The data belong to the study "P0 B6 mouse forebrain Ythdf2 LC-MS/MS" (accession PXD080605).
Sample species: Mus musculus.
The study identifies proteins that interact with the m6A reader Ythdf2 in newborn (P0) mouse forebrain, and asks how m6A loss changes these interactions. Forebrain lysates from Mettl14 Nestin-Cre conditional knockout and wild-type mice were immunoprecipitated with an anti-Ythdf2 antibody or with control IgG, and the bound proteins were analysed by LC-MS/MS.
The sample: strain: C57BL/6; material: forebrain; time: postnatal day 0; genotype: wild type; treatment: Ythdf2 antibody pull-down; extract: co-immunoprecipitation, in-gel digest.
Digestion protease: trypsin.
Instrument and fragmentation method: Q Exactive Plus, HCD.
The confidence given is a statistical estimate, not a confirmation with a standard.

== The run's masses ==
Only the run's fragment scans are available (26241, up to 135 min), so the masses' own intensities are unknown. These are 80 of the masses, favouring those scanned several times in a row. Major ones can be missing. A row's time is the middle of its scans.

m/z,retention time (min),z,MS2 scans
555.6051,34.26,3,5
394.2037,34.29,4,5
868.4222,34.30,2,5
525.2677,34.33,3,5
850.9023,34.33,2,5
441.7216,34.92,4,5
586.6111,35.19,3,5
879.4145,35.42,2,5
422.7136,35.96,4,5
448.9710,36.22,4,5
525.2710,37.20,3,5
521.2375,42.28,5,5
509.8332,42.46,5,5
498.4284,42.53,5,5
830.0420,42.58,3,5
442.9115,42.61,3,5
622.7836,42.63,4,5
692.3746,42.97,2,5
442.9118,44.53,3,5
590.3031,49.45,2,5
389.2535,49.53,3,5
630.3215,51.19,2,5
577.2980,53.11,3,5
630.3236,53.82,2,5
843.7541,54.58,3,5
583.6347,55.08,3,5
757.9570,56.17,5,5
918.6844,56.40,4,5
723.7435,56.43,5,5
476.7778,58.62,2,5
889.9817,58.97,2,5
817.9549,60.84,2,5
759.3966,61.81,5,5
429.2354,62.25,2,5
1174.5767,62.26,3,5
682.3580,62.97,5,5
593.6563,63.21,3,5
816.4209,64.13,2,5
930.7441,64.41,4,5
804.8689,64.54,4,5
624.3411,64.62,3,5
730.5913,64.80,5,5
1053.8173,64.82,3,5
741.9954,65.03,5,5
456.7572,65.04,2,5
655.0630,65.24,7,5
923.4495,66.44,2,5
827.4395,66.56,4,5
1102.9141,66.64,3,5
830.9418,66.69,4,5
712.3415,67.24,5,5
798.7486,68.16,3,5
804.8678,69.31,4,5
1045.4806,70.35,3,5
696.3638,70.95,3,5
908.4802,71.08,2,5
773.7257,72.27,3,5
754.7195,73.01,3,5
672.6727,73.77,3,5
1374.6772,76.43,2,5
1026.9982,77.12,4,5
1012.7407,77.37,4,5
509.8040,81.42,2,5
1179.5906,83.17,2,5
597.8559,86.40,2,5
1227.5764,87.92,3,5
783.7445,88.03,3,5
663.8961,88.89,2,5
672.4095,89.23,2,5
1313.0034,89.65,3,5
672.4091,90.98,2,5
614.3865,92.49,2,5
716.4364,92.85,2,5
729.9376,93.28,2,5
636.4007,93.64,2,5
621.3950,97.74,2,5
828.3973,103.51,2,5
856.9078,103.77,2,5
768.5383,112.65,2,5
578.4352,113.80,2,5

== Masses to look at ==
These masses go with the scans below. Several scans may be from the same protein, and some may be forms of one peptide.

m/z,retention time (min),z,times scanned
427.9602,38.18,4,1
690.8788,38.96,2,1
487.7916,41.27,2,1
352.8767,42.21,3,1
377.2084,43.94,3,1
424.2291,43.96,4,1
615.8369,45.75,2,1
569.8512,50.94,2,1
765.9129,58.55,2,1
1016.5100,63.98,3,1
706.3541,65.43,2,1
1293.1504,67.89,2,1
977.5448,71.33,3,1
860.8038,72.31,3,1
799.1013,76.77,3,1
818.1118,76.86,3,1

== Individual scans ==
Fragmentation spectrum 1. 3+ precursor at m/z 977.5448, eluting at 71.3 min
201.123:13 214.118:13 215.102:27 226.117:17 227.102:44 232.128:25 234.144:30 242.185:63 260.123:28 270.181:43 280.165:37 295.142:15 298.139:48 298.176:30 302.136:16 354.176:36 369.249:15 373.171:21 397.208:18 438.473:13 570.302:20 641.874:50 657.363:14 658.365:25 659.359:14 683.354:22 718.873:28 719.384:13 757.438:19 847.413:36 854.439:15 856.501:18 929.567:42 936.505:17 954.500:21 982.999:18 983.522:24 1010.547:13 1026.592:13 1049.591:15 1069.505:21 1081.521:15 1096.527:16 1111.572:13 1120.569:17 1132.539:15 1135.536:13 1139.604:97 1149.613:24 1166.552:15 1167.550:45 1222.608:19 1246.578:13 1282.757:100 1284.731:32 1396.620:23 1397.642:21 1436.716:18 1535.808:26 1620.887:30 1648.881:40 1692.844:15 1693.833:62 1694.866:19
Best candidate: not identified

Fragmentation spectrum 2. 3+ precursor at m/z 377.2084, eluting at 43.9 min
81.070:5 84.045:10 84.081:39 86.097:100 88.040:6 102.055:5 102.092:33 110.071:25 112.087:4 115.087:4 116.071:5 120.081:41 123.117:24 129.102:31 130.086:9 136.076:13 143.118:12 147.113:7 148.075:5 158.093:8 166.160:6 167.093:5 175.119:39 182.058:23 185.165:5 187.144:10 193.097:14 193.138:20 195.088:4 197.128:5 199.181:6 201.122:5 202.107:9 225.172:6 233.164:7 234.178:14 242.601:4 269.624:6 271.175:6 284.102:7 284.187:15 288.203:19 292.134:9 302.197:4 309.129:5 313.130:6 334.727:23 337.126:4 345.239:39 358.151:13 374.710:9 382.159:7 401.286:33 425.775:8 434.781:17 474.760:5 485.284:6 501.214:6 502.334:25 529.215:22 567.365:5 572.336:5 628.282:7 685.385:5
Best candidate: (cam)-YHGNVTLLR
Match confidence: possible
Alternative assignments: YH(cam)GNVTLLR [unlikely]
The peaks do not settle the modification site.
Peak annotations, taking the likeliest candidate:
175.12 y1 +R
288.20 y2 +L
401.29 y3 +L
502.33 y4 +T
358.15 b2 +(cam)-YH
529.22 b4 +GN
628.28 b5 +V
158.09 y1-NH3
271.18 y2-NH3
193.10 a1
309.13 internal HGN
86.10 L/I immonium
110.07 H immonium
112.09 R-NH3 immonium
136.08 Y immonium

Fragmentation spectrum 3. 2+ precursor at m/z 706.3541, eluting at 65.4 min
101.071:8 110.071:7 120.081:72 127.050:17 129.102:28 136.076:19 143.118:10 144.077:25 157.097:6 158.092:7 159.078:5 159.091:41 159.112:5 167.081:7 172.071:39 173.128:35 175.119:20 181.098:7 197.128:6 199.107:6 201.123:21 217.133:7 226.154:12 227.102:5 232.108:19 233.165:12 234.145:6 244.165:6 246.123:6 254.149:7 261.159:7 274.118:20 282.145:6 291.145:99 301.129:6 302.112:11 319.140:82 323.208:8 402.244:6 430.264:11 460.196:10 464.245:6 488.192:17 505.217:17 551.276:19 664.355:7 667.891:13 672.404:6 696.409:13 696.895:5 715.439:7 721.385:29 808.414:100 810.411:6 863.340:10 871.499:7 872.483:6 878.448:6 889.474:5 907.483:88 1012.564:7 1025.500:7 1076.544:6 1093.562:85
Best candidate: (cam)-NFWVSGLSSTTR
Match confidence: likely
Peak annotations:
175.12 y1 +R
464.25 y4 +STT
551.28 y5 +S
664.36 y6 +L
721.39 y7 +G
808.41 y8 +S
907.48 y9 +V
1093.56 y10 +W
172.07 b1 +(cam)-N
319.14 b2 +F
505.22 b3 +W
158.09 y1-NH3
889.47 y9-H2O
1076.54 y10-NH3
301.13 b2-H2O
302.11 b2-NH3
488.19 b3-NH3
144.08 a1
291.15 a2
173.13 internal LS-CO
201.12 internal LS
120.08 F immonium
159.09 W immonium

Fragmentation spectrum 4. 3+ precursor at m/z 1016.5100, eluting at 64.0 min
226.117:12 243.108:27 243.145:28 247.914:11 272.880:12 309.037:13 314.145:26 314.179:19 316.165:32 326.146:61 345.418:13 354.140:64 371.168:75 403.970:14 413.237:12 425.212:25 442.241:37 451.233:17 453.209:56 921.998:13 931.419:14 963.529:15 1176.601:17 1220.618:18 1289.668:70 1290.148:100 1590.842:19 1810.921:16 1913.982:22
Best candidate: (cam)-AGGAGVPAFYTSTGYGTLVQEGGSPIKYNK
Match confidence: unlikely
Peak annotations:
963.53 y9
1220.62 y11 +QE
1590.84 y15
1810.92 y17 +GY
1289.67 y24^2
243.11 b3 +(cam)-AGG
314.15 b4 +A
371.17 b5 +G
243.15 y2-H2O
316.17 internal PAF

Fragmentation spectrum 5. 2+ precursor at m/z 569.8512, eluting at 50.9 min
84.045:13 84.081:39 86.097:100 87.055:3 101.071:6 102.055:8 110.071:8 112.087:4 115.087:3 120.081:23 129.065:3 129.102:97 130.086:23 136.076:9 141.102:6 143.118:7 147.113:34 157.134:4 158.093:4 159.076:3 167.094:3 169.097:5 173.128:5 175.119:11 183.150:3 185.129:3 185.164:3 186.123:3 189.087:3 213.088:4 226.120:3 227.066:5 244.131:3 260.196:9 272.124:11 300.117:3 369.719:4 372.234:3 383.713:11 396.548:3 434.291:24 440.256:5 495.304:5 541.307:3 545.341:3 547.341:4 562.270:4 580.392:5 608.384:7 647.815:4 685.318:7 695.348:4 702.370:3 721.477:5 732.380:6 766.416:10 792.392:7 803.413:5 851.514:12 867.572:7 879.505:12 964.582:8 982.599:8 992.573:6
Best candidate: (cam)-VDIRPQLLK
Match confidence: likely
Peak annotations:
147.11 y1 +K
260.20 y2 +L
867.57 y7
434.29 y7^2
982.60 y8 +D
272.12 b2 +(cam)-VD
541.31 b4 +IR
766.42 b6 +PQ
383.71 b6^2
879.51 b7 +L
440.26 b7^2
992.57 b8 +L
130.09 y1-NH3
964.58 y8-H2O
129.10 a1
244.13 a2
226.12 internal PQ
495.30 internal IRPQ
84.05 Q-NH3 immonium
84.08 K-NH3 immonium
86.10 L/I immonium
101.07 Q immonium
112.09 R-NH3 immonium

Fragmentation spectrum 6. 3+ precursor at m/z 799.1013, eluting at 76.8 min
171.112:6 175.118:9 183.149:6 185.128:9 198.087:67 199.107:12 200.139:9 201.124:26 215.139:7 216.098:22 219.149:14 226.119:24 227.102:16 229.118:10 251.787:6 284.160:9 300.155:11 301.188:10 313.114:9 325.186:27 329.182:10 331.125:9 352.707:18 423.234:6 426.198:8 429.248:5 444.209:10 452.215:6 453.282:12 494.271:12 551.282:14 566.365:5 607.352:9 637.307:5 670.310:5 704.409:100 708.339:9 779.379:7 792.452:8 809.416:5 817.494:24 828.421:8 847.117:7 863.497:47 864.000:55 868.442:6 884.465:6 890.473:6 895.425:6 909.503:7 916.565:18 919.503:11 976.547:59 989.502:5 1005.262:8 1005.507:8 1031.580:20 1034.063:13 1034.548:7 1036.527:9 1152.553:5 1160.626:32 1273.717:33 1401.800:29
Best candidate: GSALDPEPQVKLEDVLPLAFTR
Match confidence: confident
Peak annotations:
175.12 y1 +R
423.23 y3 +FT
494.27 y4 +A
607.35 y5 +L
704.41 y6 +P
352.71 y6^2
817.49 y7 +L
916.57 y8 +V
1031.58 y9 +D
1160.63 y10 +E
1273.72 y11 +L
1401.80 y12 +K
863.50 y15^2 +PQV
976.55 y17^2 +PE
1034.06 y18^2 +D
216.10 b3 +GSA
329.18 b4 +L
444.21 b5 +D
670.31 b7 +PE
895.43 b9 +PQ
919.50 y16-NH3^2
198.09 b3-H2O
426.20 b5-H2O
301.19 a4
185.13 internal AL
199.11 internal PE-CO
201.12 internal LD-CO
226.12 internal PQ
227.10 internal PE
229.12 internal LD
300.16 internal ALD
325.19 internal PQV
429.25 internal PLAF
452.22 internal PEPQ
453.28 internal PQVK
551.28 internal PEPQV
566.37 internal PQVKL
864.00 y15^2 isotope

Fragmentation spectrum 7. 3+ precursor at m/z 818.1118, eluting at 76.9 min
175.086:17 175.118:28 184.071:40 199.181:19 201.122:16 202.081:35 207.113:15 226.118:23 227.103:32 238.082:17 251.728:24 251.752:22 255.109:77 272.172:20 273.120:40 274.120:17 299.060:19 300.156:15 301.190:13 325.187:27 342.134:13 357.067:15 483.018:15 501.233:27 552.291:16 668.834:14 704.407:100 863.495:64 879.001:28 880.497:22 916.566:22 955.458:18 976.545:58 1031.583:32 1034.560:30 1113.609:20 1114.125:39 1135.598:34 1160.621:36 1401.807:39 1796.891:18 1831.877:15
Best candidate: (cam)-GSALDPEPQVKLEDVLPLAFTR
Match confidence: possible
Peak annotations:
175.12 y1 +R
704.41 y6
916.57 y8 +VL
1031.58 y9 +D
1160.62 y10 +E
1401.81 y12 +KL
863.50 y15^2 +PQV
976.55 y17^2 +PE
202.08 b2 +(cam)-GS
273.12 b3 +A
501.23 b5 +LD
184.07 b2-H2O
255.11 b3-H2O
226.12 internal PQ
227.10 internal PE
300.16 internal ALD
325.19 internal PQV

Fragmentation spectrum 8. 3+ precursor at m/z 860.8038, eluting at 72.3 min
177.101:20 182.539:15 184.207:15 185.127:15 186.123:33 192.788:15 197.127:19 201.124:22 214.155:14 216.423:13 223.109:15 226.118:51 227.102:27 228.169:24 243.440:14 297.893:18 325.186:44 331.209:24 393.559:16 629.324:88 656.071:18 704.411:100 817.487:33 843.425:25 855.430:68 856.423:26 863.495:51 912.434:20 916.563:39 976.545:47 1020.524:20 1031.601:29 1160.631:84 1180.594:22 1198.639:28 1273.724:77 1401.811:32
Best candidate: (cam)-KGSALDPEPQVKLEDVLPLAFTR
Match confidence: unlikely
Alternative assignments: K(cam)GSALDPEPQVKLEDVLPLAFTR [unlikely]
The peaks do not settle the modification site.
Peak annotations, taking the likeliest candidate:
704.41 y6
817.49 y7 +L
916.56 y8 +V
1031.60 y9 +D
1160.63 y10 +E
1273.72 y11 +L
1401.81 y12 +K
863.50 y15^2 +PQV
976.55 y17^2 +PE
186.12 b1 +(cam)-K
629.32 b6
855.43 b8 +PE
226.12 b2-NH3
185.13 internal AL
227.10 internal PE
228.17 internal VK
325.19 internal PQV

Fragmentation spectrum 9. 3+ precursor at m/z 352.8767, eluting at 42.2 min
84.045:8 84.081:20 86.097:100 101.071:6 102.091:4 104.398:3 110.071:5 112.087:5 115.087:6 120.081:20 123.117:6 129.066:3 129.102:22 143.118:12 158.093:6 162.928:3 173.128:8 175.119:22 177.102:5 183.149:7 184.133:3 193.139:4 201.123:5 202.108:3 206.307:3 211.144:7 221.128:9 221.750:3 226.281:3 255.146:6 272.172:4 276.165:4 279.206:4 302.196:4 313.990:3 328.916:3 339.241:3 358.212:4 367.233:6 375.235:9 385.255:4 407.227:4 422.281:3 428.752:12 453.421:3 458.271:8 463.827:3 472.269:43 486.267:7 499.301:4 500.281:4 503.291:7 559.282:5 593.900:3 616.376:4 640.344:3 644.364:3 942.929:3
Best candidate: LSSLRDIPR
Match confidence: confident
Peak annotations:
175.12 y1 +R
272.17 y2 +P
385.26 y3 +I
500.28 y4 +D
428.75 y7^2 +SLR
472.27 y8^2 +S
201.12 b2 +LS
158.09 y1-NH3
255.15 y2-NH3
173.13 a2
183.15 internal IP-CO
211.14 internal IP
86.10 L/I immonium
112.09 R-NH3 immonium

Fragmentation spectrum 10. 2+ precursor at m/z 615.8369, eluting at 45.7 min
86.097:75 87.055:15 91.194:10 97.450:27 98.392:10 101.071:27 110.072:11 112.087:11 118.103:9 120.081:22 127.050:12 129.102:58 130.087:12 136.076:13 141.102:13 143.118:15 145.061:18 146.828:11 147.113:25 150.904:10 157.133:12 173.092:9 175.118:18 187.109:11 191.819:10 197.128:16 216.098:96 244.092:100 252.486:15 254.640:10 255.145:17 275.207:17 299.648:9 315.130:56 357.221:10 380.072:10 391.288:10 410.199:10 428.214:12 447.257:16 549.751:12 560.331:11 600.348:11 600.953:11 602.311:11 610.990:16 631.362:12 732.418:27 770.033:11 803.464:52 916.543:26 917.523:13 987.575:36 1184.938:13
Best candidate: D(cam)AALATALGDKK
Match confidence: unlikely
Alternative assignments: (cam)-DAALATALGDKK [unlikely]
The peaks do not settle the modification site.
Peak annotations, taking the likeliest candidate:
147.11 y1 +K
275.21 y2 +K
447.26 y4 +GD
560.33 y5 +L
732.42 y7 +TA
803.46 y8 +A
916.54 y9 +L
987.58 y10 +A
244.09 b2 +D(cam)A
315.13 b3 +A
428.21 b4 +L
129.10 y1-H2O
130.09 y1-NH3
410.20 b4-H2O
145.06 a1
216.10 a2
173.09 internal AT
86.10 L/I immonium

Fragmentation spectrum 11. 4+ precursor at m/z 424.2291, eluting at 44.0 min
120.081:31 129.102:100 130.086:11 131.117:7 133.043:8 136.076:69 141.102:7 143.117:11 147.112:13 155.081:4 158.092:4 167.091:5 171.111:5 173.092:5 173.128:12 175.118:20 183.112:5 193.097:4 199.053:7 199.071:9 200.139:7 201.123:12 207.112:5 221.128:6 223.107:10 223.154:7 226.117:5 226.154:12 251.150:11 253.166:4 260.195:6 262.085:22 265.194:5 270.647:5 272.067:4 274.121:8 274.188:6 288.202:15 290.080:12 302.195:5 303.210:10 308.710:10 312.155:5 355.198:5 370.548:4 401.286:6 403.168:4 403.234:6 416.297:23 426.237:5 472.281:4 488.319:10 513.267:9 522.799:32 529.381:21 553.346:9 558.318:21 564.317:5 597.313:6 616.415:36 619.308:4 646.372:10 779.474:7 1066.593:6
Best candidate: LC(cam)EPKEASYSLIRK
Match confidence: confident
Peak annotations:
147.11 y1 +K
303.21 y2 +R
416.30 y3 +I
529.38 y4 +L
265.19 y4^2
616.42 y5 +S
308.71 y5^2
779.47 y6 +Y
1066.59 y9 +EAS
646.37 y11^2 +PK
274.12 b2 +LC(cam)
403.17 b3 +E
129.10 y1-H2O
130.09 y1-NH3
200.14 y3-NH3^2
355.20 internal EPK
426.24 internal PKEA
513.27 internal PKEAS
133.04 C(cam) immonium
136.08 Y immonium

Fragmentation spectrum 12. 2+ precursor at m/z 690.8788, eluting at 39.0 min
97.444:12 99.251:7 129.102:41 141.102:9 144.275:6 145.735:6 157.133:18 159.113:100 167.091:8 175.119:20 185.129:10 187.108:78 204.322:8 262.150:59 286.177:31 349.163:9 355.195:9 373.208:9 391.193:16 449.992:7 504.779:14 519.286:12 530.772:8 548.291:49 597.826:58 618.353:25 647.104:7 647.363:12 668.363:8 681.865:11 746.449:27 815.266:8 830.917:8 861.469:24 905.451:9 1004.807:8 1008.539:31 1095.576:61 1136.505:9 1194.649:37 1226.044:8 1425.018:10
Best candidate: SVVSFDKVKESR
Match confidence: confident
Peak annotations:
175.12 y1 +R
262.15 y2 +S
391.19 y3 +E
519.29 y4 +K
618.35 y5 +V
746.45 y6 +K
861.47 y7 +D
1008.54 y8 +F
504.78 y8^2
1095.58 y9 +S
548.29 y9^2
1194.65 y10 +V
597.83 y10^2
647.36 y11^2 +V
187.11 b2 +SV
286.18 b3 +V
373.21 b4 +S
355.20 b4-H2O
159.11 a2
681.87 precursor-H2O^2

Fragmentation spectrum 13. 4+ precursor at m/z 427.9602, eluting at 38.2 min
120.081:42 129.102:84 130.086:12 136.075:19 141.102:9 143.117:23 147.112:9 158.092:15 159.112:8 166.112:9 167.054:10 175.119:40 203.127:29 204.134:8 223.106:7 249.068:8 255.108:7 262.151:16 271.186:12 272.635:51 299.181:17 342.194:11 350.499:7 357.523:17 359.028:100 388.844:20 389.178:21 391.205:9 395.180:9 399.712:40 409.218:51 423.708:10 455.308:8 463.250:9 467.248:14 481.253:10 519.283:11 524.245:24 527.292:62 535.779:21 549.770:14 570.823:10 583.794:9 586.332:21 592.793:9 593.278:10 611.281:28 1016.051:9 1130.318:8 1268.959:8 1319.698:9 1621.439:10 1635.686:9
Best candidate: RAALDDRYHSDFSR
Match confidence: confident
Peak annotations:
175.12 y1 +R
262.15 y2 +S
409.22 y3 +F
524.25 y4 +D
611.28 y5 +S
299.18 b3 +RAA
527.29 b5 +LD
399.71 b7^2 +DR
549.77 b9^2 +YH
158.09 y1-NH3
391.21 y3-H2O
271.19 a3
120.08 F immonium
136.08 Y immonium

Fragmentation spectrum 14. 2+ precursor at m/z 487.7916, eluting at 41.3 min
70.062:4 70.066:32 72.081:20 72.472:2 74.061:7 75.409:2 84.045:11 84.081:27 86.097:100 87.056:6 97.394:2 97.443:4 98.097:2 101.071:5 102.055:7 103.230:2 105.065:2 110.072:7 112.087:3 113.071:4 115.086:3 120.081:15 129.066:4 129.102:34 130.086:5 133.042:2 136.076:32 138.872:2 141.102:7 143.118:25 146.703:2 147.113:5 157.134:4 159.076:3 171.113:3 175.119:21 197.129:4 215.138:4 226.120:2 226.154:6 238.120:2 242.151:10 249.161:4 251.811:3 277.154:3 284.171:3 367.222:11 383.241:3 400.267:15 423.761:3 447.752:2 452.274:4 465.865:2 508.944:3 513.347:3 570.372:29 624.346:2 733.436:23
Best candidate: AGLYGLPKR
Match confidence: confident
Peak annotations:
175.12 y1 +R
400.27 y3 +PK
513.35 y4 +L
570.37 y5 +G
733.44 y6 +Y
367.22 y6^2
423.76 y7^2 +L
452.27 y8^2 +G
129.07 b2 +AG
242.15 b3 +L
383.24 y3-NH3
101.07 a2
143.12 internal GL-CO
171.11 internal GL
226.15 internal PK
249.16 internal LY-CO
277.15 internal LY
70.07 P immonium
84.08 K-NH3 immonium
86.10 L/I immonium
112.09 R-NH3 immonium
136.08 Y immonium

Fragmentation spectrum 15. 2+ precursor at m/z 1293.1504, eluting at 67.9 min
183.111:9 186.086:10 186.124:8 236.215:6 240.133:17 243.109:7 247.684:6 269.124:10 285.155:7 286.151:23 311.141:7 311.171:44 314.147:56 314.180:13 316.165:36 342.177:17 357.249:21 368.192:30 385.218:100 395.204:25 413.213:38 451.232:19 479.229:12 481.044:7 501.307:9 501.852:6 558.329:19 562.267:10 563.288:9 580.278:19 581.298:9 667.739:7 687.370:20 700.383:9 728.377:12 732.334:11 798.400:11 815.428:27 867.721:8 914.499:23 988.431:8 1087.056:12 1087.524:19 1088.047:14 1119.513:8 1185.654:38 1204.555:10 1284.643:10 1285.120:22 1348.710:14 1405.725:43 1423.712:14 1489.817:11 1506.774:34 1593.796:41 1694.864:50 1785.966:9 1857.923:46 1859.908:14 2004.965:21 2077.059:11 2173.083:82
Best candidate: AGGAGVPAFYTSTGYGTLVQEGGSPIK
Match confidence: confident
Peak annotations:
357.25 y3 +PIK
501.31 y5 +GS
558.33 y6 +G
687.37 y7 +E
815.43 y8 +Q
914.50 y9 +V
1185.65 y12 +GTL
1348.71 y13 +Y
1405.73 y14 +G
1506.77 y15 +T
1593.80 y16 +S
1694.86 y17 +T
1857.92 y18 +Y
2004.97 y19 +F
2173.08 y21 +PA
1087.06 y21^2
186.09 b3 +AGG
314.15 b5 +AG
413.21 b6 +V
581.30 b8 +PA
728.38 b9 +F
798.40 y8-NH3
395.20 b6-H2O
563.29 b8-H2O
286.15 a5
385.22 a6
700.38 a9
1284.64 precursor-NH3^2
243.11 internal GGAG
285.16 internal GAGV
311.14 internal FY
316.17 internal PAF
479.23 internal PAFY
580.28 internal PAFYT

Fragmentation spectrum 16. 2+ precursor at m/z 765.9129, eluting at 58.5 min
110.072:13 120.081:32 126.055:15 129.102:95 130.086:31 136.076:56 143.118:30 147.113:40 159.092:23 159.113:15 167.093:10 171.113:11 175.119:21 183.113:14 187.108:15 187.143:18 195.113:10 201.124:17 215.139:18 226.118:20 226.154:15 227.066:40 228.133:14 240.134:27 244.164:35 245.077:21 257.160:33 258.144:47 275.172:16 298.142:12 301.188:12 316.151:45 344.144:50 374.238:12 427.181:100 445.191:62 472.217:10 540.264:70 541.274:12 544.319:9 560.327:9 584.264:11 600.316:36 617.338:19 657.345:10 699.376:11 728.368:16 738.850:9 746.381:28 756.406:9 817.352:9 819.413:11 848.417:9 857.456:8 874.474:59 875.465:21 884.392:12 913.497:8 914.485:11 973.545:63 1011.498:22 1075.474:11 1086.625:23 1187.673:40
Best candidate: (ac)-SDVTIVKEGWVQK
Match confidence: confident
Peak annotations:
147.11 y1 +K
275.17 y2 +Q
374.24 y3 +V
617.34 y5 +GW
746.38 y6 +E
874.47 y7 +K
973.55 y8 +V
1086.63 y9 +I
1187.67 y10 +T
245.08 b2 +(ac)-SD
344.14 b3 +V
445.19 b4 +T
657.35 b6 +IV
914.49 b8 +KE
129.10 y1-H2O
130.09 y1-NH3
257.16 y2-H2O
258.14 y2-NH3
600.32 y5-NH3
728.37 y6-H2O
857.46 y7-NH3
227.07 b2-H2O
427.18 b4-H2O
540.26 b5-H2O
316.15 a3
183.11 internal VT-H2O
187.14 internal TI-CO
201.12 internal VT
215.14 internal TI
228.13 internal VQ
472.22 internal EGWV
159.09 W immonium

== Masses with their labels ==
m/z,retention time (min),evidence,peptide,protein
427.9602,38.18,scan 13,RAALDDRYHSDFSR,Safb
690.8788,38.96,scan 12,SVVSFDKVKESR,Safb
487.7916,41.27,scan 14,AGLYGLPKR,Fasn
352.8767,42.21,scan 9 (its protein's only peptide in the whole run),LSSLRDIPR,Ncan (rests on one peptide)
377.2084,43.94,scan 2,(cam)-YHGNVTLLR (uncertain),"Fasn, if the peptide is right"
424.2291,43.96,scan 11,LC(cam)EPKEASYSLIRK,Hp1bp3
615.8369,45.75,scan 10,D(cam)AALATALGDKK (only a guess),"Lmnb1, if the peptide is right"
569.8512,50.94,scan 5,(cam)-VDIRPQLLK (uncertain),"Hp1bp3, if the peptide is right"
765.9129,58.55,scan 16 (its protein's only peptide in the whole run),(ac)-SDVTIVKEGWVQK,Akt3 (rests on one peptide)
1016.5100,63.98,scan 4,(cam)-AGGAGVPAFYTSTGYGTLVQEGGSPIKYNK (only a guess),"Oxct1, if the peptide is right"
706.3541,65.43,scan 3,(cam)-NFWVSGLSSTTR (uncertain),"Safb, if the peptide is right"
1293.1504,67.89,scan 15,AGGAGVPAFYTSTGYGTLVQEGGSPIK,Oxct1
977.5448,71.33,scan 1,unknown,-
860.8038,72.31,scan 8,(cam)-KGSALDPEPQVKLEDVLPLAFTR (only a guess),"Hp1bp3, if the peptide is right"
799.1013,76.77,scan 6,GSALDPEPQVKLEDVLPLAFTR,Hp1bp3
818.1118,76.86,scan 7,(cam)-GSALDPEPQVKLEDVLPLAFTR (only a guess),"Hp1bp3, if the peptide is right"

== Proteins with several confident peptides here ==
- Scans 6 and 11: 2 peptides of Heterochromatin protein 1-binding protein 3 (Hp1bp3, Q3TEA8). These scans cover residues 248-283 of its 554 residues. Scans 5, 7 and 8 may belong here too.
- Scans 12 and 13: 2 peptides of Scaffold attachment factor B1 (Safb, D3YXK2). These scans cover residues 623-634 and 751-764 of its 937 residues. Scan 3 may belong here too.